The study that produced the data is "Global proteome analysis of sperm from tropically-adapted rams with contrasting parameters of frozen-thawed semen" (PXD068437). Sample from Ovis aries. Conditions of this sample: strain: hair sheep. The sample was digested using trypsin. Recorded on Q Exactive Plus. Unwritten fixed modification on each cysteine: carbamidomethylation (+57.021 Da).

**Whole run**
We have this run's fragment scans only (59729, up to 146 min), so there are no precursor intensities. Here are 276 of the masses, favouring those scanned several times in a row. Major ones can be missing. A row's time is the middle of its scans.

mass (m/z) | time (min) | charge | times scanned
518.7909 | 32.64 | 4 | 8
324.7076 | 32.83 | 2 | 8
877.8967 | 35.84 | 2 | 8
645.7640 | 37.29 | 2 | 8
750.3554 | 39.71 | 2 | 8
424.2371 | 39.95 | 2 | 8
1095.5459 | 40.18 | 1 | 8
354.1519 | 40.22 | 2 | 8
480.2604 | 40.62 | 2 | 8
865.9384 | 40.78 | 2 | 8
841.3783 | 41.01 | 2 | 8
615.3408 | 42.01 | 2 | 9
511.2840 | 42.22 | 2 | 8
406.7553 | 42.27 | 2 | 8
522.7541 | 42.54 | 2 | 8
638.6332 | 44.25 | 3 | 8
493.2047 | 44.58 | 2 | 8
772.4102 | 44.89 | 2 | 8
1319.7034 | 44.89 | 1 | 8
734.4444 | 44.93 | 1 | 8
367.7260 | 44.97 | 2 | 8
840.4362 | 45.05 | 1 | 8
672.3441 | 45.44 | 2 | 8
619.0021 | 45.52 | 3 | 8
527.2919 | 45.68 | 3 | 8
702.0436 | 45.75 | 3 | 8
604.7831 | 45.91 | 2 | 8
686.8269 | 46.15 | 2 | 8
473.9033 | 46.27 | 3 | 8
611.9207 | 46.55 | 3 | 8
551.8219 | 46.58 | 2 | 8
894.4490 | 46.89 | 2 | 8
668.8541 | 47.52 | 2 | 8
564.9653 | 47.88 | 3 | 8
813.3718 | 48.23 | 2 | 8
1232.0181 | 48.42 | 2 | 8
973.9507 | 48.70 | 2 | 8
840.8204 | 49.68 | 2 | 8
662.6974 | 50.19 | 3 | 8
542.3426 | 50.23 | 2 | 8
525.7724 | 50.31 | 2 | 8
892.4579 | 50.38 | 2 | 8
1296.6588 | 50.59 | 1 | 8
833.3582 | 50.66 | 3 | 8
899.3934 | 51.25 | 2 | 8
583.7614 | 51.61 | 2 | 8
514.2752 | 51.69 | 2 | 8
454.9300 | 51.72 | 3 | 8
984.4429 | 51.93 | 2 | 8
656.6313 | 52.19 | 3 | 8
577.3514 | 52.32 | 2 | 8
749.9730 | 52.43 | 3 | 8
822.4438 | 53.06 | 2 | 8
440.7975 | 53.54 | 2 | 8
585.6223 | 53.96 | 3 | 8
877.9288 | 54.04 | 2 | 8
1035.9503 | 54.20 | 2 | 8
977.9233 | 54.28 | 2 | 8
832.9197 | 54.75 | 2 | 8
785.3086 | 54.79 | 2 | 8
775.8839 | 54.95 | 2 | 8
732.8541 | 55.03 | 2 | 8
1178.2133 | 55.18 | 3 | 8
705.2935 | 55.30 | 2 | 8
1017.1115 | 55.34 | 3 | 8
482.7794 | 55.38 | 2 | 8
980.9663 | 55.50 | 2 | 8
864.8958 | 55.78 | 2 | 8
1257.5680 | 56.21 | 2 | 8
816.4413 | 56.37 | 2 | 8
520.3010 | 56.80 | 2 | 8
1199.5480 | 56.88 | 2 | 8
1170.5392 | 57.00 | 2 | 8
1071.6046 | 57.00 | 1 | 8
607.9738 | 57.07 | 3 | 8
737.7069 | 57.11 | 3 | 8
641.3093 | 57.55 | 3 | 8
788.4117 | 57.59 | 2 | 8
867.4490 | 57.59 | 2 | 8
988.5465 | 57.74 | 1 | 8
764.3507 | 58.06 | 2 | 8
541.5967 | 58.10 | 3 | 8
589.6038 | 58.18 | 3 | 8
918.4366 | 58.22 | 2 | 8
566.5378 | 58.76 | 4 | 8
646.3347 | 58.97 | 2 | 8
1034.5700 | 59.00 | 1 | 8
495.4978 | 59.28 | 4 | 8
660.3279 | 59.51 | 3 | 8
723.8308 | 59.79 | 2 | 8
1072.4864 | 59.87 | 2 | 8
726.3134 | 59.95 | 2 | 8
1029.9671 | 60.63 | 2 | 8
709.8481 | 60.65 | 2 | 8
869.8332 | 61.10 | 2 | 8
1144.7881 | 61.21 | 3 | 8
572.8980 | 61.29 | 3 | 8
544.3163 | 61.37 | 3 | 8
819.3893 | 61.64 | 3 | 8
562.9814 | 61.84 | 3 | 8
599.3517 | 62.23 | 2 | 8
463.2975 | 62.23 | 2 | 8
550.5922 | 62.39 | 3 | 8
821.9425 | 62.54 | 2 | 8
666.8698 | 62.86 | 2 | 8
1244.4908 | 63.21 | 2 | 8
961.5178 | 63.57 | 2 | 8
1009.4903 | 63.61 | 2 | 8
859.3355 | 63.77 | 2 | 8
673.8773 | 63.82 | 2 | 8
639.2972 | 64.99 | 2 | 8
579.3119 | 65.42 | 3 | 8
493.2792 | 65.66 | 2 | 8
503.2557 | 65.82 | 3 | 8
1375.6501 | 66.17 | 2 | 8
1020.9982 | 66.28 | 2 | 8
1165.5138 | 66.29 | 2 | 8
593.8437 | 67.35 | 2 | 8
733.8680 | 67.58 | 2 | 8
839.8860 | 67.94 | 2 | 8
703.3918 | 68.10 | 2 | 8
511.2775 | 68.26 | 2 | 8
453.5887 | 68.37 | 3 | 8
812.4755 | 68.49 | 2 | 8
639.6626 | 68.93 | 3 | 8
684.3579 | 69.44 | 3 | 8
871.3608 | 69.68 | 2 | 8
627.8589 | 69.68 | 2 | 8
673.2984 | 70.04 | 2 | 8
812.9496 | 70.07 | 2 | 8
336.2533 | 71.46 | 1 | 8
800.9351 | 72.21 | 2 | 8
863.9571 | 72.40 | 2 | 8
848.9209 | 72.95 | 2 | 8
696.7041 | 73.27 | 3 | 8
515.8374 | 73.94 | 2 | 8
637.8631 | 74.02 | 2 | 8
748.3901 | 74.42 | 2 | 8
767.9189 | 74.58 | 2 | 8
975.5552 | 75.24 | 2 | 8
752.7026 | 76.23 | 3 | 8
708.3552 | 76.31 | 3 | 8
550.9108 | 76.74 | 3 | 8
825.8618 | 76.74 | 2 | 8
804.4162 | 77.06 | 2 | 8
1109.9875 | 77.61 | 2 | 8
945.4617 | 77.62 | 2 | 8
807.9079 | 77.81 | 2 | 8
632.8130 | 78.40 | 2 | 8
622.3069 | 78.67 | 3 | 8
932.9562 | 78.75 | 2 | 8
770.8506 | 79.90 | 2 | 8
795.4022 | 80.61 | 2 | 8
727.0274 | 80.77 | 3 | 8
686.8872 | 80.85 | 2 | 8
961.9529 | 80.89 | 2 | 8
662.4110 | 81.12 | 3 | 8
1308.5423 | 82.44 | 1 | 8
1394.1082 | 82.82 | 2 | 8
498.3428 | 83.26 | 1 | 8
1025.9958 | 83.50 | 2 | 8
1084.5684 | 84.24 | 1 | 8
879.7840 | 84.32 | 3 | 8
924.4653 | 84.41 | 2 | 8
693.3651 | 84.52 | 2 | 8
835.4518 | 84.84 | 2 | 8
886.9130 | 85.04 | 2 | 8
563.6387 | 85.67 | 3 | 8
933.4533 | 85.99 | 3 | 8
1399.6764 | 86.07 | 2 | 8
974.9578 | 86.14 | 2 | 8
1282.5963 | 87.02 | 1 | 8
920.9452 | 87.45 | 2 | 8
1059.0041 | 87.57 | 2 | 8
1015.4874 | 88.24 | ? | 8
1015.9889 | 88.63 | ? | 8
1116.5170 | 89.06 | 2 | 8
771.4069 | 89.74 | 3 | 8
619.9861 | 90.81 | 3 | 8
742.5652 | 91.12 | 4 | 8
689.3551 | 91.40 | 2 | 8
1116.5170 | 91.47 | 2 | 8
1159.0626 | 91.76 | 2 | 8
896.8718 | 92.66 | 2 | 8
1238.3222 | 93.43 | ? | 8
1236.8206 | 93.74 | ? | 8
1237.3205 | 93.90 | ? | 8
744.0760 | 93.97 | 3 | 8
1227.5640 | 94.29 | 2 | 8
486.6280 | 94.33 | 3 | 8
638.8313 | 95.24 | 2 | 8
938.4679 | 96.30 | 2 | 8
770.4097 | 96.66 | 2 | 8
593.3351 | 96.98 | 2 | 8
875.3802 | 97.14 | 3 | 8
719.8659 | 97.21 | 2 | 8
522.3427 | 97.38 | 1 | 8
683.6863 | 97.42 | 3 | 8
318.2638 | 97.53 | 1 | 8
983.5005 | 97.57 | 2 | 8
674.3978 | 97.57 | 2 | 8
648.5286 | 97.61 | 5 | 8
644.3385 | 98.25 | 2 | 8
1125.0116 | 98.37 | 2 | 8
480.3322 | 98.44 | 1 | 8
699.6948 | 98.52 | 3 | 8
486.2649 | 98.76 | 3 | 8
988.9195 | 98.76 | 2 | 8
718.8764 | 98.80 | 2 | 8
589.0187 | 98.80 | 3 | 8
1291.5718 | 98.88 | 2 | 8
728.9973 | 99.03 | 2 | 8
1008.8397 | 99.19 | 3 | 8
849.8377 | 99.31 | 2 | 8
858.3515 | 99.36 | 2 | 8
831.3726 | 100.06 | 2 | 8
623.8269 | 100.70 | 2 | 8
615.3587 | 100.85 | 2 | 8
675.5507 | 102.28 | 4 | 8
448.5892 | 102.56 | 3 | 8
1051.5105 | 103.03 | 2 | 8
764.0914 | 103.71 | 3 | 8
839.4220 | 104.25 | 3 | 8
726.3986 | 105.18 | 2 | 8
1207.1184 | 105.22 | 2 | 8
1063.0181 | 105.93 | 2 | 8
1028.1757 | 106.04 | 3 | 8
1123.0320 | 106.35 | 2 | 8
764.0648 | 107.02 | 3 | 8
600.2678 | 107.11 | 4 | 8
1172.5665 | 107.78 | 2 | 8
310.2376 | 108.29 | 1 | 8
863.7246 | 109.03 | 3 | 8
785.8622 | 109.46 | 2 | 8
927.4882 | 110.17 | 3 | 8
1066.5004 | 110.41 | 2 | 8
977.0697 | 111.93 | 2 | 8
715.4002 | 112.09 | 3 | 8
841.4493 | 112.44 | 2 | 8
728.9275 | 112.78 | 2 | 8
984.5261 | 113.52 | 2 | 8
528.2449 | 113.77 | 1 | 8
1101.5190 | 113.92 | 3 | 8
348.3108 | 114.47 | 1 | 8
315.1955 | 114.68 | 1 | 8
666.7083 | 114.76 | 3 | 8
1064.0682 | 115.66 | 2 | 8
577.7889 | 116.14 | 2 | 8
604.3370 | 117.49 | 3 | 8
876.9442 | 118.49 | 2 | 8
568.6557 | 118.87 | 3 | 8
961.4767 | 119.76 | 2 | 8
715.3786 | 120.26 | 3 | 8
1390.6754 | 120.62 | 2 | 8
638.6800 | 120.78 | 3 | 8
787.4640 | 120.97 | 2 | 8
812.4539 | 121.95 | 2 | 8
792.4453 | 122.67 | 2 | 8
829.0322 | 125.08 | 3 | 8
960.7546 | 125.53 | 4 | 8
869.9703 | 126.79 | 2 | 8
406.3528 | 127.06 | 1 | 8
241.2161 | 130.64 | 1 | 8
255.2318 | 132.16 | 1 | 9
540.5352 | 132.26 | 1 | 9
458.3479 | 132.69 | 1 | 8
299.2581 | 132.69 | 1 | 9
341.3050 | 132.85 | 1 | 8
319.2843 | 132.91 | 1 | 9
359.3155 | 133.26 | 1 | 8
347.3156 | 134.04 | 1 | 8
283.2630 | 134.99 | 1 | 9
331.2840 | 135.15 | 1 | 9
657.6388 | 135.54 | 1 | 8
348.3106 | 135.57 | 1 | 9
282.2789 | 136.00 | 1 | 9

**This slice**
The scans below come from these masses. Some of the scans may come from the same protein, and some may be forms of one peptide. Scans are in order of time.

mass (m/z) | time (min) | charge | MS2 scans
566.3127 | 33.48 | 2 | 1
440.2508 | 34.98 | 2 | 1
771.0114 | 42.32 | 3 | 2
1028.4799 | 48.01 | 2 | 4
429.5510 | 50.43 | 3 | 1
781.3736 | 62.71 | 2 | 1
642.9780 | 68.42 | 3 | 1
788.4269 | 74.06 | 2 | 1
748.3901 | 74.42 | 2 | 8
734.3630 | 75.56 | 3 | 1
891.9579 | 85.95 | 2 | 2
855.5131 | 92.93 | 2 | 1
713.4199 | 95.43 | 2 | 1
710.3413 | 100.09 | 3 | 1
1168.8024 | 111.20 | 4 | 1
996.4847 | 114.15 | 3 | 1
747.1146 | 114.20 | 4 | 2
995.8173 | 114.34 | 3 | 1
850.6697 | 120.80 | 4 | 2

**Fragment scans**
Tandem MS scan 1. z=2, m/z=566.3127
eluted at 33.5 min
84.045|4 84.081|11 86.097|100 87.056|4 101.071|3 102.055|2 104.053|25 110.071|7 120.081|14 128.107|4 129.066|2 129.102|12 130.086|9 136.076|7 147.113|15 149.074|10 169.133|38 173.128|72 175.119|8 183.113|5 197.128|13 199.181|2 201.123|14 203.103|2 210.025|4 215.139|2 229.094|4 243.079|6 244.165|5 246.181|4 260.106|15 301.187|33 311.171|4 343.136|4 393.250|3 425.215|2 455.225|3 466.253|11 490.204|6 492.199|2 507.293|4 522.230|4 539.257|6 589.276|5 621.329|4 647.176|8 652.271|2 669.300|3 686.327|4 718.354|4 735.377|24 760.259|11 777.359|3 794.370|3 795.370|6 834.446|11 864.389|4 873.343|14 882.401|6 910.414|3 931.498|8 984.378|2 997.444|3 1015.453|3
Peptide call: SIPVNNNFVK (confidence 99%)
Protein: Uncharacterized protein (MOGAT1, A0AC11C1G8)
Annotated peaks: y1 147.113, y2 246.181, y3 393.250, y4 507.293, y5 621.329, y5++ 311.171, y6 735.377, y7 834.446, y8 931.498, y8++ 466.253, b2 201.123, y1-H2O 129.102, y1-NH3 130.086, y6-NH3 718.354, b2-H2O 183.113, a2 173.128, internal PV-CO 169.133, internal PV 197.128, internal NN 229.094, internal NNN 343.136, internal PVNN 425.215, internal NNNF 490.204, internal PVNNN 539.257, internal PVNNNF 686.327, immonium K-NH3 84.081, immonium L/I 86.097, immonium N 87.056, immonium F 120.081

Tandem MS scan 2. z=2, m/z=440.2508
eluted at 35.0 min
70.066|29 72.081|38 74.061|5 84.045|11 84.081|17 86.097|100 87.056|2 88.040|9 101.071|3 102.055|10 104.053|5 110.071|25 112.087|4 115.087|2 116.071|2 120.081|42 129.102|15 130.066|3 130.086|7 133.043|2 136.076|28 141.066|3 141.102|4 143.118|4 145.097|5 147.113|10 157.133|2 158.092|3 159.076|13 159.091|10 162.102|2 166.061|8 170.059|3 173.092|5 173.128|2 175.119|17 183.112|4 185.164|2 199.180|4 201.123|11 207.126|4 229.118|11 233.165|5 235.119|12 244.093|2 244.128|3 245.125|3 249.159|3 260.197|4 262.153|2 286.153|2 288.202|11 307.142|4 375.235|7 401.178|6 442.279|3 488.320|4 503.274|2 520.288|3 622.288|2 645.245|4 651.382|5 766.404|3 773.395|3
Peptide call: LDYIISR (confidence 99%)
Protein: Uroplakin-1b (JEQ12_001385, A0A836D8I8)
Annotated peaks: y1 175.119, y2 262.153, y3 375.235, y4 488.320, y5 651.382, y6 766.404, b2 229.118, y1-NH3 158.092, y2-NH3 245.125, a2 201.123, immonium L/I 86.097, immonium D 88.040, immonium R-NH3 112.087, immonium Y 136.076

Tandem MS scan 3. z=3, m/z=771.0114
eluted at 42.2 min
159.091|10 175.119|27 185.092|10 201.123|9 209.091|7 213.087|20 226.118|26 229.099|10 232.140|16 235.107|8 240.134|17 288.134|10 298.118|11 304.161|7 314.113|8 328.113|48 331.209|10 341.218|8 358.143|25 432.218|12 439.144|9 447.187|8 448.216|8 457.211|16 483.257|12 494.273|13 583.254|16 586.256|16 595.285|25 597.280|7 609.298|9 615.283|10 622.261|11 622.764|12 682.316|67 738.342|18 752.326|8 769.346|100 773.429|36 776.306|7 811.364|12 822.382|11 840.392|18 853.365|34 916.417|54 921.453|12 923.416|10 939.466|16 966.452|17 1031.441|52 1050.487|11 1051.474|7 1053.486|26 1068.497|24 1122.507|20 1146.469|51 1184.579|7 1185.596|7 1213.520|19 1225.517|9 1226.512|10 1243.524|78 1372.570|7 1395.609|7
Peptide call: EKPQPMEVEPDDFSSYQER (confidence 99%)
Protein: Uroplakin-1b (JEQ12_001385, A0A836D8I8)
Annotated peaks: y1 175.119, y2 304.161, y3 432.218, y4 595.285, y5 682.316, y6 769.346, y7 916.417, y8 1031.441, y9 1146.469, y10 1243.524, y10++ 622.261, y11 1372.570, b4 483.257, b7 840.392, b8 939.466, b9 1068.497, b12 1395.609, y6-NH3 752.326, y10-H2O 1225.517, b2-H2O 240.134, b7-H2O 822.382, b8-H2O 921.453, b9-H2O 1050.487, b9-NH3 1051.474, internal PD-CO 185.092, internal PD 213.087, internal PQ 226.118, internal PM 229.099, internal FS 235.107, internal PDD 328.113, internal PME 358.143, internal PMEV 457.211, internal PQPME 583.254, internal PMEVE 586.256, y10++ isotope 622.764, y10-H2O isotope 1226.512

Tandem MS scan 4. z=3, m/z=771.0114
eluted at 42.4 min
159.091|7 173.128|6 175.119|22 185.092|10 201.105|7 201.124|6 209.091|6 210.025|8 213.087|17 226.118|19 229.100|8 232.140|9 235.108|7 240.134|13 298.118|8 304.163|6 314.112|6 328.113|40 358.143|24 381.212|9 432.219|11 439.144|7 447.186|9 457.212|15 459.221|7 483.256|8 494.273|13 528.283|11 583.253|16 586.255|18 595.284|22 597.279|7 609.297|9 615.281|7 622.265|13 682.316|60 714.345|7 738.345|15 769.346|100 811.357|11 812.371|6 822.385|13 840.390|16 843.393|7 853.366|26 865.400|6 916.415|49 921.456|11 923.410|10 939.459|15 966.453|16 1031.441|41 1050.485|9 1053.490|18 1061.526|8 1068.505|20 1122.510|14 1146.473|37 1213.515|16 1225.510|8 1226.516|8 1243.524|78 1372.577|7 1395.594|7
Same precursor as scan 3 and at about the same time. Shared peaks include that scan's y5, y6, y7, y8, y9, y10, y10++ and y11.
Peptide call: EKPQPMEVEPDDFSSYQER (confidence 99%)
Protein: Uroplakin-1b (JEQ12_001385, A0A836D8I8)
Annotated peaks: y1 175.119, y2 304.163, y3 432.219, y4 595.284, y5 682.316, y6 769.346, y7 916.415, y8 1031.441, y9 1146.473, y10 1243.524, y10++ 622.265, y11 1372.577, b4 483.256, b7 840.390, b8 939.459, b9 1068.505, y10-H2O 1225.510, b2-H2O 240.134, b7-H2O 822.385, b8-H2O 921.456, b9-H2O 1050.485, internal PD-CO 185.092, internal PM-CO 201.105, internal PD 213.087, internal PQ 226.118, internal PM 229.100, internal FS 235.108, internal PDD 328.113, internal PME 358.143, internal PMEV 457.212, internal PQPME 583.253, internal PMEVE 586.255, y10-H2O isotope 1226.516

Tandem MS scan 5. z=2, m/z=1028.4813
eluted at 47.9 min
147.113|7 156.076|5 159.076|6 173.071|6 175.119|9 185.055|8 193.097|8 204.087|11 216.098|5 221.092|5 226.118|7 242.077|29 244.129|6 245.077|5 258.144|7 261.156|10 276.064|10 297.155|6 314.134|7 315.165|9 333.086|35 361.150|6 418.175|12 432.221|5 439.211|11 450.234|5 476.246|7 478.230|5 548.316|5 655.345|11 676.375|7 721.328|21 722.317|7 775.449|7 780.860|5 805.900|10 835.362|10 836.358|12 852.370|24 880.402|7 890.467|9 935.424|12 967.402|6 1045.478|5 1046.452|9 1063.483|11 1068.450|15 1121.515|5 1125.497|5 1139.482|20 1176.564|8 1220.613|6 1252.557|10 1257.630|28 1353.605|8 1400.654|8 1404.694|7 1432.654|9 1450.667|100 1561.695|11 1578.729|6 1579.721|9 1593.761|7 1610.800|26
Peptide call: DCGIPLSHLQVDGGMTNNK (confidence 99%)
Protein: Uncharacterized protein (MOGAT1, A0AC11C1G8)
Annotated peaks: y1 147.113, y2 261.156, y4 476.246, y7 721.328, y8 836.358, y9 935.424, y10 1063.483, y11 1176.564, y13 1400.654, y15 1610.800, y15++ 805.900, b2 276.064, b3 333.086, b8 880.402, b11 1220.613, y2-NH3 244.129, y10-H2O 1045.478, y10-NH3 1046.452, y15-NH3 1593.761, b14-NH3 1432.654, internal PLSHL 548.316, internal PLSHLQ 676.375

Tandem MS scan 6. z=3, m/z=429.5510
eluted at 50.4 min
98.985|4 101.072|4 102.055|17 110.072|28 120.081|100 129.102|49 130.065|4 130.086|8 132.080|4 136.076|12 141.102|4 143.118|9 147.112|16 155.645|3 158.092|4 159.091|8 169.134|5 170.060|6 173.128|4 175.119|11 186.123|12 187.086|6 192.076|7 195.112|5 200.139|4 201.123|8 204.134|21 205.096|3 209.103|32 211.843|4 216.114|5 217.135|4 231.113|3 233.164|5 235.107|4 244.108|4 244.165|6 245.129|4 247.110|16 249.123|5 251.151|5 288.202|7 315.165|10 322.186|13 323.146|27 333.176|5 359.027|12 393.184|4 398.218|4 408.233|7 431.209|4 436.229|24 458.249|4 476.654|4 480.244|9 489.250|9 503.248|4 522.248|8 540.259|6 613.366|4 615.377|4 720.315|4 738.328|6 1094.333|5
Peptide call: AHNLLEEFEGK (confidence 99%)
Protein: Dynein axonemal heavy chain 2 (DNAH2, A0AC11BH83)
Annotated peaks: y1 147.112, y2 204.134, y3 333.176, y4 480.244, y6 738.328, b2 209.103, b3 323.146, b4 436.229, y1-H2O 129.102, y1-NH3 130.086, y2-H2O 186.123, y3-H2O 315.165, y6-H2O 720.315, a4 408.233, immonium E 102.055, immonium H 110.072, immonium F 120.081

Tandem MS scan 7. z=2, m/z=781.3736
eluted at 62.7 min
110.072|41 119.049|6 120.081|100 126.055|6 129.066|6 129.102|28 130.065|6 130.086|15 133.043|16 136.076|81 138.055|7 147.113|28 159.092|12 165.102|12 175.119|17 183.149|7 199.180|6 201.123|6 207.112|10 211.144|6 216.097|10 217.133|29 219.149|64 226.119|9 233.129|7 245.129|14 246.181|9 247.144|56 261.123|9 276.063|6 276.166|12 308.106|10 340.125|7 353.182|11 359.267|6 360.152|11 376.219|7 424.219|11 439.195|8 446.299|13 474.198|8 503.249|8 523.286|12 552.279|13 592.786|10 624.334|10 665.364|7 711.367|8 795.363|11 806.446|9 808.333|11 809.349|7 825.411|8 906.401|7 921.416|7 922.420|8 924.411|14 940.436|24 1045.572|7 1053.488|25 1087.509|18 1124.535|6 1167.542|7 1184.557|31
Peptide call: VFMPFDNSTFQTK (confidence 99%)
Protein: Uroplakin-1b (JEQ12_001385, A0A836D8I8)
Annotated peaks: y1 147.113, y3 376.219, y4 523.286, y5 624.334, y6 711.367, y7 825.411, y8 940.436, y9 1087.509, y10 1184.557, y10++ 592.786, b2 247.144, y1-H2O 129.102, y1-NH3 130.086, y8-H2O 922.420, a2 219.149, internal PF-CO 217.133, internal PF 245.129, internal PFD 360.152, internal PFDN 474.198, immonium F 120.081

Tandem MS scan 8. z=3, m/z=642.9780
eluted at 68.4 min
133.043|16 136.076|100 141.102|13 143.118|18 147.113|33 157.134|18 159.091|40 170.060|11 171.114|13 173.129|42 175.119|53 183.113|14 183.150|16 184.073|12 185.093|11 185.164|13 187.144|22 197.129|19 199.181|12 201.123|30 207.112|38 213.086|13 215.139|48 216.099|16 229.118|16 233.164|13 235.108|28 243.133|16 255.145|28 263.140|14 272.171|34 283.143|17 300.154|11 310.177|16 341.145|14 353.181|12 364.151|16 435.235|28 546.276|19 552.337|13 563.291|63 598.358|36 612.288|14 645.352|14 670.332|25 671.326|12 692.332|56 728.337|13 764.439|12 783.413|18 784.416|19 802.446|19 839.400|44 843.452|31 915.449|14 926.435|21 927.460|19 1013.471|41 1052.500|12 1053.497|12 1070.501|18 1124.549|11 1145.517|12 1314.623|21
Peptide call: LTNFHGLMSSFEQYPR (confidence 99%)
Protein: Dynein axonemal heavy chain 2 (DNAH2, A0AC11BH83)
Annotated peaks: y1 175.119, y2 272.171, y3 435.235, y4 563.291, y5 692.332, y6 839.400, y7 926.435, y8 1013.471, y11 1314.623, b2 215.139, b6 670.332, b7 783.413, y2-NH3 255.145, y4-NH3 546.276, b2-H2O 197.129, b10-H2O 1070.501, a2 187.144, internal GL-CO 143.118, internal GL 171.114, internal SF-CO 207.112, internal TN 216.099, internal SF 235.108, internal SFE 364.151, immonium Y 136.076

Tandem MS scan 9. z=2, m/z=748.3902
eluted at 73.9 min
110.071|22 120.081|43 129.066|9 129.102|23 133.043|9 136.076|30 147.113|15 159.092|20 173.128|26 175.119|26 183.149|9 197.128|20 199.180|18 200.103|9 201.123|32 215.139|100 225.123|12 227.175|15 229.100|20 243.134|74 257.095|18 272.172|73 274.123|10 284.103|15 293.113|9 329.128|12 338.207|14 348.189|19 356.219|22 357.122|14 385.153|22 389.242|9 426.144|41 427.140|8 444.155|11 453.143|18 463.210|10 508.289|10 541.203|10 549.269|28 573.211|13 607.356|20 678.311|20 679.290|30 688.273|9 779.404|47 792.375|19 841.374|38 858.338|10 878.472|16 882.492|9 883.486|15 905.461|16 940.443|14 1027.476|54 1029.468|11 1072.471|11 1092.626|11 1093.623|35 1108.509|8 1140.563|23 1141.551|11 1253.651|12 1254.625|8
Peptide call: EILLSVYECIEK (confidence 99%)
Protein: Uncharacterized protein (MOGAT1, A0AC11C1G8)
Annotated peaks: y1 147.113, y3 389.242, y4 549.269, y5 678.311, y6 841.374, y7 940.443, y8 1027.476, y9 1140.563, y10 1253.651, b2 243.134, b3 356.219, y1-H2O 129.102, b2-H2O 225.123, b3-H2O 338.207, a2 215.139, internal YEC 453.143, immonium C(cam) 133.043, immonium Y 136.076

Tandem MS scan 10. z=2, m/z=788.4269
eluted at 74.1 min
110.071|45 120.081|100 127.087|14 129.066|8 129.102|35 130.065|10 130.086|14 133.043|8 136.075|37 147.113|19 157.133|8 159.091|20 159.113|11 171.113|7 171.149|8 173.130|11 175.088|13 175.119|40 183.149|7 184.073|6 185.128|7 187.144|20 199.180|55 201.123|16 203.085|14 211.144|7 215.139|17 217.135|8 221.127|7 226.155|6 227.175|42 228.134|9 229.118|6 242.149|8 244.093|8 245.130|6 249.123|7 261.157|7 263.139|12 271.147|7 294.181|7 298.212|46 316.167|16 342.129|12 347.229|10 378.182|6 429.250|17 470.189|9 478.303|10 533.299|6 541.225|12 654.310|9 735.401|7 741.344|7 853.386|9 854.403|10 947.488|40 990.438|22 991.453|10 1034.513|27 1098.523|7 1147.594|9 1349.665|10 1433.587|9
Peptide call: IIAMLSPDEQALFK (confidence 99%)
Protein: Dynein axonemal heavy chain 2 (DNAH2, A0AC11BH83)
Annotated peaks: y1 147.113, y2 294.181, y4 478.303, y6 735.401, y8 947.488, y9 1034.513, y10 1147.594, y12 1349.665, b2 227.175, b3 298.212, b4 429.250, y1-H2O 129.102, y1-NH3 130.086, a2 199.180, internal IAM 316.167, internal PDE 342.129, internal PDEQ 470.189, internal PDEQA 541.225, internal PDEQAL 654.310, immonium F 120.081

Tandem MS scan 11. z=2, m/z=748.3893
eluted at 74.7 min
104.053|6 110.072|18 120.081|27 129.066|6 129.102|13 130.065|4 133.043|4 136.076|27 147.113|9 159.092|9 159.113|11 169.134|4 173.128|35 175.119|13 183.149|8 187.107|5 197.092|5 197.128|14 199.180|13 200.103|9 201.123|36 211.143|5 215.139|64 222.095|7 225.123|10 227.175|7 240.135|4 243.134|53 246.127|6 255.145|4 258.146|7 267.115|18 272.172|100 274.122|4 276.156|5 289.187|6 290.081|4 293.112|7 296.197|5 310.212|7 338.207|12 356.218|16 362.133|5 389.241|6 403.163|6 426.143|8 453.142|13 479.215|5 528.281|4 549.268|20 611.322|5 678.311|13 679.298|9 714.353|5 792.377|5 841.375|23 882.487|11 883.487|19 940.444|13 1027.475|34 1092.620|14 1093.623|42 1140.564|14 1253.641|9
The same precursor as scan 9. The peaks in common include scan 9's y3, y4, y5, y6, y7, y8, y9 and y10.
Peptide call: EILLSVYECIEK (confidence 99%)
Protein: Uncharacterized protein (MOGAT1, A0AC11C1G8)
Annotated peaks: y1 147.113, y2 276.156, y3 389.241, y4 549.268, y5 678.311, y6 841.375, y7 940.444, y8 1027.475, y9 1140.564, y10 1253.641, b2 243.134, b3 356.218, y1-H2O 129.102, y2-H2O 258.146, b2-H2O 225.123, b3-H2O 338.207, a2 215.139, internal ECI 403.163, internal YEC 453.142, internal SVYE 479.215, immonium C(cam) 133.043, immonium Y 136.076

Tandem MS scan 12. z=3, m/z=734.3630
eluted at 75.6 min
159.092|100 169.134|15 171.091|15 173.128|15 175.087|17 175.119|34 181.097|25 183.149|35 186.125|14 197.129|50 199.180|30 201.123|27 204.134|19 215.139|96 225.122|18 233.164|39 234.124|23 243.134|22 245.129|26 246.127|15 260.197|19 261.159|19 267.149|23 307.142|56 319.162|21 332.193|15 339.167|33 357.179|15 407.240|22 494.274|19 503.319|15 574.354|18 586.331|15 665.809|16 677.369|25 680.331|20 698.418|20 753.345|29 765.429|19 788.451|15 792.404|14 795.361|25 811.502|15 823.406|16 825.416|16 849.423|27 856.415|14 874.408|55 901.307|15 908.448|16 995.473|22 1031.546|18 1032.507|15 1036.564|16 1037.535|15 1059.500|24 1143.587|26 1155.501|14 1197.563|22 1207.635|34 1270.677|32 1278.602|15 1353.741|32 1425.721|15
Peptide call: EINFDDNPLLRPPMEICK (confidence 90%)
Protein: Leucine rich repeats and death domain containing 1 (LRRD1, A0AC11BPY2)
Annotated peaks: y2 307.142, y7 874.408, y9 1143.587, y11 1353.741, y11++ 677.369, y14++ 849.423, b2 243.134, b3 357.179, y7-H2O 856.415, b2-H2O 225.122, b3-H2O 339.167, a2 215.139

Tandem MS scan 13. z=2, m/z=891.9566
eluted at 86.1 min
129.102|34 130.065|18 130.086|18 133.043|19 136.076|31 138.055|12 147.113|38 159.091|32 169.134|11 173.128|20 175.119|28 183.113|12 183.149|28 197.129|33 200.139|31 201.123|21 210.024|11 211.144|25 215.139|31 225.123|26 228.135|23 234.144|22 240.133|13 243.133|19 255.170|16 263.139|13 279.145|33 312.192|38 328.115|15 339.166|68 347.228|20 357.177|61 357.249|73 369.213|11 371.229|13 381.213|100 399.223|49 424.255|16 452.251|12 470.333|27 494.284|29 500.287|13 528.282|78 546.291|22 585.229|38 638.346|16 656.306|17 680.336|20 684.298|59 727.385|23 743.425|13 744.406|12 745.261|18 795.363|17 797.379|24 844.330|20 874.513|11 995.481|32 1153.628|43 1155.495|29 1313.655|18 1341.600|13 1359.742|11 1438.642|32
Peptide call: ELNICPDDWAVIPIK (confidence 99%)
Protein: Prolactin-induced protein (JEQ12_015824, A0A836AEP1)
Annotated peaks: y1 147.113, y3 357.249, y4 470.333, y10 1153.628, y11 1313.655, b2 243.133, b3 357.177, y1-H2O 129.102, y1-NH3 130.086, b2-H2O 225.123, b3-H2O 339.166, b4-H2O 452.251, a2 215.139, internal PDD 328.115, internal PDDWA 585.229, internal PDDWAV 684.298, immonium C(cam) 133.043, immonium W 159.091

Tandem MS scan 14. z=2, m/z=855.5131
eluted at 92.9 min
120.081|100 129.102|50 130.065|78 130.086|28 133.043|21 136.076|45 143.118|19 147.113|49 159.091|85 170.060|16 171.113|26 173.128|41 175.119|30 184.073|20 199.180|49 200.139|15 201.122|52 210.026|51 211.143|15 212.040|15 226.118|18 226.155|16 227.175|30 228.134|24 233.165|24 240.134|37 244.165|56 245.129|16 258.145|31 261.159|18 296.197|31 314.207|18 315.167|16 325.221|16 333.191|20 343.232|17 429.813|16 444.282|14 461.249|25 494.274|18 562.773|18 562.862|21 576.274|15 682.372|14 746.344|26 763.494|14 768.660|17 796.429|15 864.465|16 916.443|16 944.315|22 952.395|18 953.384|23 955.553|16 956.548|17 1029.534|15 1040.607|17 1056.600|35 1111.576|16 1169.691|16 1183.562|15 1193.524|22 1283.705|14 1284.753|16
Peptide call: LISLNLTGNLINSLPK (confidence 99%)
Protein: Leucine rich repeats and death domain containing 1 (LRRD1, A0AC11BPY2)
Annotated peaks: y1 147.113, y2 244.165, y4 444.282, y9 955.553, y10 1056.600, y11 1169.691, b2 227.175, b3 314.207, y1-H2O 129.102, y1-NH3 130.086, y2-H2O 226.155, b3-H2O 296.197, a2 199.180, internal SLN 315.167, y9 isotope 956.548

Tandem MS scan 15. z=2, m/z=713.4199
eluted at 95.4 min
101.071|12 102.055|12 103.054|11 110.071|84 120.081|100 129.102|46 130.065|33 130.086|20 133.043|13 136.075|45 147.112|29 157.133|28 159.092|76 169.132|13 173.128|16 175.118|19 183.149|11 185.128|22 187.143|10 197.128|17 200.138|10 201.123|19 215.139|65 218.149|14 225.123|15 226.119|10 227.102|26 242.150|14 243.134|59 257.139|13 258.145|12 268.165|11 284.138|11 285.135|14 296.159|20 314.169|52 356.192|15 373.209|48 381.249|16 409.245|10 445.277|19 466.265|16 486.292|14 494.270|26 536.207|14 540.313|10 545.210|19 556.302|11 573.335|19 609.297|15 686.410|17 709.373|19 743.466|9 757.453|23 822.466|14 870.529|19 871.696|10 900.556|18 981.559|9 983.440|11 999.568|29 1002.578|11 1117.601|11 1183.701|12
Peptide call: ELAIELALQNIAK (confidence 99%)
Protein: Dynein axonemal heavy chain 2 (DNAH2, A0AC11BH83)
Annotated peaks: y1 147.112, y2 218.149, y4 445.277, y5 573.335, y6 686.410, y7 757.453, y8 870.529, y9 999.568, y11 1183.701, b2 243.134, b3 314.169, b5 556.302, b9 981.559, y1-H2O 129.102, y1-NH3 130.086, y2-H2O 200.138, y2-NH3 201.123, b2-H2O 225.123, b3-H2O 296.159, b4-H2O 409.245, a1 102.055, a2 215.139, internal LQN 356.192, immonium Q 101.071

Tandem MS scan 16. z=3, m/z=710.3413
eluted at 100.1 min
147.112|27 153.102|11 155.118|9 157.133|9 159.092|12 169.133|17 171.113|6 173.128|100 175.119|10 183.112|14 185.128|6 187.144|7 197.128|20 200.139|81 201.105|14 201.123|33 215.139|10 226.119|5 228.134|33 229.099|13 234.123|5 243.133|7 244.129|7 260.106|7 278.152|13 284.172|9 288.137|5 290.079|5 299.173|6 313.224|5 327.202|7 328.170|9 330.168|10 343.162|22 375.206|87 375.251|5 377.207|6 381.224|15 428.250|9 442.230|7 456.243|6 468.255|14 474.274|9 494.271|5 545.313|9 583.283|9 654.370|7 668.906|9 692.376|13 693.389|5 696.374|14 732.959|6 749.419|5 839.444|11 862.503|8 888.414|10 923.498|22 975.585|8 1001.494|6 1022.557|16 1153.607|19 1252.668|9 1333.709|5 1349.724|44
Peptide call: SLEWDKELCEFFAVPMK (confidence 99%)
Protein: Uncharacterized protein (MOGAT1, A0AC11C1G8)
Annotated peaks: y1 147.112, y2 278.152, y3 375.206, y4 474.274, y5 545.313, y6 692.376, y7 839.444, b2 201.123, b3 330.168, b7 888.414, b8 1001.494, b2-H2O 183.112, a2 173.128, internal VPM 328.170, immonium W 159.092

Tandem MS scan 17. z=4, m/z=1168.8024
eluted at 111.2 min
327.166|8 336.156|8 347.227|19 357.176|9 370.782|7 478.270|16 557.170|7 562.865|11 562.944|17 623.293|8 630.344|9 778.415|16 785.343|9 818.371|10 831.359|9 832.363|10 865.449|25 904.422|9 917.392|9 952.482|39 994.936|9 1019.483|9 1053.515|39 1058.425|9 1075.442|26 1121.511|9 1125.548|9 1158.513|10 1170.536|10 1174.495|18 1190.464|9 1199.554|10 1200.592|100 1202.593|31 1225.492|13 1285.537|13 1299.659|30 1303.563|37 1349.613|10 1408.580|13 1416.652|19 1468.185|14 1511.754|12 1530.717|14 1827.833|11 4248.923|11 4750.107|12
Peptide call: no confident match

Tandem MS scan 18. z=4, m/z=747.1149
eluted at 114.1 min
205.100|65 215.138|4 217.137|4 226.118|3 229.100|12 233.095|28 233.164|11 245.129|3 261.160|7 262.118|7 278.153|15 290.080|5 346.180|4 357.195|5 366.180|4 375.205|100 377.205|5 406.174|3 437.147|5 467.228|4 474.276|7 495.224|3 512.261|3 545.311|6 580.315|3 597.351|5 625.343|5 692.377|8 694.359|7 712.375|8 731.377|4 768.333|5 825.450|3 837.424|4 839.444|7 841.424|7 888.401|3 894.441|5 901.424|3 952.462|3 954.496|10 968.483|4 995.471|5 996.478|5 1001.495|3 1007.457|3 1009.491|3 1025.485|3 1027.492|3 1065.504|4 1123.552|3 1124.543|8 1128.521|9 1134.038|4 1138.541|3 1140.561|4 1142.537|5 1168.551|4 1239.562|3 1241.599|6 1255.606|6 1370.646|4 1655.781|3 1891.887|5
Relative to scan 16, the neutral mass is about 856.43 Da heavier. The peaks in common include that scan's y2, y3, y4, y5, y6 and y7.
Peptide call: TMLFNIHSLEWDKELCEFFAVPMK (confidence 99%)
Protein: Uncharacterized protein (MOGAT1, A0AC11C1G8)
Annotated peaks: y2 278.153, y3 375.205, y4 474.276, y5 545.311, y6 692.377, y7 839.444, y8 968.483, y9 1128.521, y10 1241.599, y11 1370.646, b2 233.095, b3 346.180, b16++ 1009.491, y3-H2O 357.195, y18-H2O++ 1124.543, b18-H2O++ 1138.541, a2 205.100, internal ML-CO 217.137, internal PM 229.100, internal LF-CO 233.164, internal ML 245.129, internal LF 261.160, internal FN 262.118, internal CE 290.080, internal FFA 366.180, internal CEF 437.147, internal EFFA 495.224, internal FNIH 512.261

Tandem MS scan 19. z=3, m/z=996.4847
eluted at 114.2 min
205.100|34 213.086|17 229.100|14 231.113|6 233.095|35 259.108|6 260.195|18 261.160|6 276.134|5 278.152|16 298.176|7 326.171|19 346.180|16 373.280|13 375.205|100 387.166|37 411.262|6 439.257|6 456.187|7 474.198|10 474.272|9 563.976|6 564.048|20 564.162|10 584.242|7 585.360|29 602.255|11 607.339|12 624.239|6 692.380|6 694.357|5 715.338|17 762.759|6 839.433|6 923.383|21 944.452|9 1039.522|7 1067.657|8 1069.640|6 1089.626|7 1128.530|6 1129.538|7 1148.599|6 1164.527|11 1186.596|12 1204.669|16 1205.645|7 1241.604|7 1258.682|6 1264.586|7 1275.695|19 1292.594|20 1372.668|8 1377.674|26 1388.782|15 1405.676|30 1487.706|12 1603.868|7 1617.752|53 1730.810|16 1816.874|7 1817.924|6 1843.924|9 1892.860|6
Peptide call: TMLFNIHSLEWDKELCEFFAVPMK isolated at M+2 (confidence 99%)
Protein: Uncharacterized protein (MOGAT1, A0AC11C1G8)
Annotated peaks: y2 278.152, y3 375.205, y4 474.272, y6 692.380, y7 839.433, y9 1128.530, y10 1241.604, b2 233.095, b3 346.180, b8 944.452, b10 1186.596, b11 1372.668, b12 1487.706, b9-H2O 1039.522, a2 205.100, y9 isotope 1129.538

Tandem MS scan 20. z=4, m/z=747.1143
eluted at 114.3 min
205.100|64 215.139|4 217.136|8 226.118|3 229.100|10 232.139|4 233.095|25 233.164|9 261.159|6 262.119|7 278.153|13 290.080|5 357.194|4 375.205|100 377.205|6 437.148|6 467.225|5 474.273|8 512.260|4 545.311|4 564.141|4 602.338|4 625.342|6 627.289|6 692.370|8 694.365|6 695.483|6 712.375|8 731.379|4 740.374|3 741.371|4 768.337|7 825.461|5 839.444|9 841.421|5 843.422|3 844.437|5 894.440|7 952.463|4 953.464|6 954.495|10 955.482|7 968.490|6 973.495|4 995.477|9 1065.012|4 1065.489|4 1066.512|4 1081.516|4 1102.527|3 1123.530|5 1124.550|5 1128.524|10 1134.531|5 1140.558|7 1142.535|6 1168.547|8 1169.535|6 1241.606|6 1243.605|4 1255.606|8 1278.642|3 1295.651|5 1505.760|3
Same precursor as scan 18 and at about the same time. Shared peaks include that scan's y3, y4, y5, y6, y7, y8, y9 and y10.
Peptide call: TMLFNIHSLEWDKELCEFFAVPMK (confidence 90%)
Protein: Uncharacterized protein (MOGAT1, A0AC11C1G8)
Annotated peaks: y2 278.153, y3 375.205, y4 474.273, y5 545.311, y6 692.370, y7 839.444, y8 968.490, y9 1128.524, y10 1241.606, y17++ 1065.012, b2 233.095, y3-H2O 357.194, y12-NH3++ 741.371, b17-NH3++ 1065.489, a2 205.100, internal PM 229.100, internal LF-CO 233.164, internal LF 261.159, internal FN 262.119, internal CE 290.080, internal CEF 437.148, internal HSLE 467.225, internal FNIH 512.260

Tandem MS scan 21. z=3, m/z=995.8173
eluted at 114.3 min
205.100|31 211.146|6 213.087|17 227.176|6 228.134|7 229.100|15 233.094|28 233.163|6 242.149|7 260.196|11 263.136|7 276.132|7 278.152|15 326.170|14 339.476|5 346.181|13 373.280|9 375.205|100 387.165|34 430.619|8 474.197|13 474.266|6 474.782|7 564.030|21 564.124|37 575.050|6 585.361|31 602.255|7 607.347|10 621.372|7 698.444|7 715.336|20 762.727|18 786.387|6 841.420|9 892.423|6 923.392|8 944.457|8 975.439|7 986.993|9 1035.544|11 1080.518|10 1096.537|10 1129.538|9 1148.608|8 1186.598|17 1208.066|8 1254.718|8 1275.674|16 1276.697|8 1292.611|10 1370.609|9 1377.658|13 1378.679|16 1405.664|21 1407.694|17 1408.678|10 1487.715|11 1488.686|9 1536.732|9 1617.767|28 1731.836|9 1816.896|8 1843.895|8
The same neutral mass as scan 18, at another charge and at about the same time. Recurring here: scan 18's b2, b3, y2, y3 and y4.
Peptide call: TMLFNIHSLEWDKELCEFFAVPMK (confidence 90%)
Protein: Uncharacterized protein (MOGAT1, A0AC11C1G8)
Annotated peaks: y2 278.152, y3 375.205, y4 474.266, b2 233.094, b3 346.181, b8 944.457, b10 1186.598, b12 1487.715, a2 205.100

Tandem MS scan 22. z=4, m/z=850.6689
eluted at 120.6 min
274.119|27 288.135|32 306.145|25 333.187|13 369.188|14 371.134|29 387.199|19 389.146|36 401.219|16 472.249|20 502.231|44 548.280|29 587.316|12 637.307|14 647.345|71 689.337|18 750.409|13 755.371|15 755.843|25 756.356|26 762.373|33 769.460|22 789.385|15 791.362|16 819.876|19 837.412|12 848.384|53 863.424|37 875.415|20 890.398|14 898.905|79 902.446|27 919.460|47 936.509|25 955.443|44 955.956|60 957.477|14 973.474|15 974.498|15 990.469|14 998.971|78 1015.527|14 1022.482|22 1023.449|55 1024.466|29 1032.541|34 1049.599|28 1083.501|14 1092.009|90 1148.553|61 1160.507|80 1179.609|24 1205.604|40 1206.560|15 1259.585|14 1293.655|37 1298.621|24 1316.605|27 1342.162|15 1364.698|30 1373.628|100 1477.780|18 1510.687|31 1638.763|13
Peptide call: ALFGTIDSWLIWSLTGGAHGGVHCTDVTNASR (confidence 99%)
Protein: Uncharacterized protein (MOGAT1, A0AC11C1G8)
Annotated peaks: y3 333.187, y5 548.280, y6 647.345, y7 762.373, y8 863.424, y9 1023.449, y10 1160.507, y11 1259.585, y12 1316.605, y13 1373.628, y14 1510.687, y14++ 755.843, y15++ 791.362, y16 1638.763, y16++ 819.876, y17++ 848.384, y18++ 898.905, y19++ 955.443, y19+++ 637.307, y20++ 998.971, y21++ 1092.009, y22++ 1148.553, y18-NH3++ 890.398, y20-NH3++ 990.469, y21-NH3++ 1083.501, b5-H2O 472.249, b9-H2O 973.474, internal SW 274.119, internal FGT-H2O 288.135, internal FGT 306.145, internal DSW-H2O 371.134, internal DSW 389.146, internal IDSW 502.231

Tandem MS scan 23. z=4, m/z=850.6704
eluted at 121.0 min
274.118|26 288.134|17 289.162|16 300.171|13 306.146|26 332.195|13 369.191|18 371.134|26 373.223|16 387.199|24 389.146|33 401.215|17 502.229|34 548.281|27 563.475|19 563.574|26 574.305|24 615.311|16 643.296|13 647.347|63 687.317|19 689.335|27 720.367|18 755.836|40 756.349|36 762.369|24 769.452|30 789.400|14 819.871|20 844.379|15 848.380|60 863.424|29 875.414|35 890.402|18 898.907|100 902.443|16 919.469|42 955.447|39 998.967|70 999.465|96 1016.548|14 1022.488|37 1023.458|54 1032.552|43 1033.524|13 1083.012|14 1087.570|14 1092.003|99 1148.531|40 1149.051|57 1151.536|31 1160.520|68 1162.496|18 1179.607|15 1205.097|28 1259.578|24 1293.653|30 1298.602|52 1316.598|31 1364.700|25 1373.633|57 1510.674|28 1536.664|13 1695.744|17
Same precursor as scan 22 and at about the same time. Shared peaks include scan 22's y14++, y16++, y17++, y18++, y19++, y20++, y21++ and y22++.
Peptide call: ALFGTIDSWLIWSLTGGAHGGVHCTDVTNASR (confidence 99%)
Protein: Uncharacterized protein (MOGAT1, A0AC11C1G8)
Annotated peaks: y5 548.281, y6 647.347, y7 762.369, y8 863.424, y9 1023.458, y10 1160.520, y11 1259.578, y12 1316.598, y13 1373.633, y13++ 687.317, y14 1510.674, y14++ 755.836, y16++ 819.871, y17 1695.744, y17++ 848.380, y18++ 898.907, y19++ 955.447, y20++ 998.967, y21++ 1092.003, y22++ 1148.531, y23++ 1205.097, b3 332.195, y12-H2O 1298.602, y18-NH3++ 890.402, y21-H2O++ 1083.012, b20-H2O++ 1033.524, internal SW 274.118, internal FGT-H2O 288.134, internal WL 300.171, internal FGT 306.146, internal SWL-H2O 369.191, internal DSW-H2O 371.134, internal SWL 387.199, internal DSW 389.146, internal IDSW 502.229, y20++ isotope 999.465

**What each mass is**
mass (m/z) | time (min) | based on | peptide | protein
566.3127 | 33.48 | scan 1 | SIPVNNNFVK | MOGAT1
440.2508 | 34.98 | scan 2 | LDYIISR | Uroplakin-1b (A0A836D8I8)
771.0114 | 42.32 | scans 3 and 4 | EKPQPMEVEPDDFSSYQER | Uroplakin-1b (A0A836D8I8)
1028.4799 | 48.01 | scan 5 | DCGIPLSHLQVDGGMTNNK | MOGAT1
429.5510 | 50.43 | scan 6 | AHNLLEEFEGK | DNAH2
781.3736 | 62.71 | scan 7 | VFMPFDNSTFQTK | Uroplakin-1b (A0A836D8I8)
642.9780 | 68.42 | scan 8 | LTNFHGLMSSFEQYPR | DNAH2
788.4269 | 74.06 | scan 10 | IIAMLSPDEQALFK | DNAH2
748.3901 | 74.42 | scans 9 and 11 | EILLSVYECIEK | MOGAT1
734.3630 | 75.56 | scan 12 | EINFDDNPLLRPPMEICK | LRRD1
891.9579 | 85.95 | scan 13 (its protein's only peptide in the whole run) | ELNICPDDWAVIPIK | Prolactin-induced protein (A0A836AEP1) (rests on one peptide)
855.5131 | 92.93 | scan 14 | LISLNLTGNLINSLPK | LRRD1
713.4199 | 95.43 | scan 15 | ELAIELALQNIAK | DNAH2
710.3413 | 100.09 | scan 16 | SLEWDKELCEFFAVPMK | MOGAT1
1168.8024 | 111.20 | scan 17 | unassigned | -
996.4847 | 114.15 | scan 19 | TMLFNIHSLEWDKELCEFFAVPMK isolated at M+2 | MOGAT1
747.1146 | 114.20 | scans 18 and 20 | TMLFNIHSLEWDKELCEFFAVPMK | MOGAT1
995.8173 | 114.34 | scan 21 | TMLFNIHSLEWDKELCEFFAVPMK | MOGAT1
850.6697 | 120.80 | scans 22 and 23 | ALFGTIDSWLIWSLTGGAHGGVHCTDVTNASR | MOGAT1

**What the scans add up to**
- Scans 1, 5, 9, 11, 16, 18, 19, 20, 21, 22 and 23: 6 peptides of Uncharacterized protein (MOGAT1, A0AC11C1G8). These scans cover residues 99-110, 169-178, 213-268 and 454-472 of its 878 residues.
- Scans 2, 3, 4 and 7: 3 peptides of Uroplakin-1b (JEQ12_001385, A0A836D8I8). These scans cover residues 364-376 and 391-416 of its 765 residues.
- Scans 6, 8, 10 and 15: 4 peptides of Dynein axonemal heavy chain 2 (DNAH2, A0AC11BH83). These scans cover residues 764-777, 1239-1249, 1440-1452 and 3823-3838 of its 4506 residues.
- Scans 12 and 14: 2 peptides of Leucine rich repeats and death domain containing 1 (LRRD1, A0AC11BPY2). These scans cover residues 315-330 and 734-751 of its 870 residues.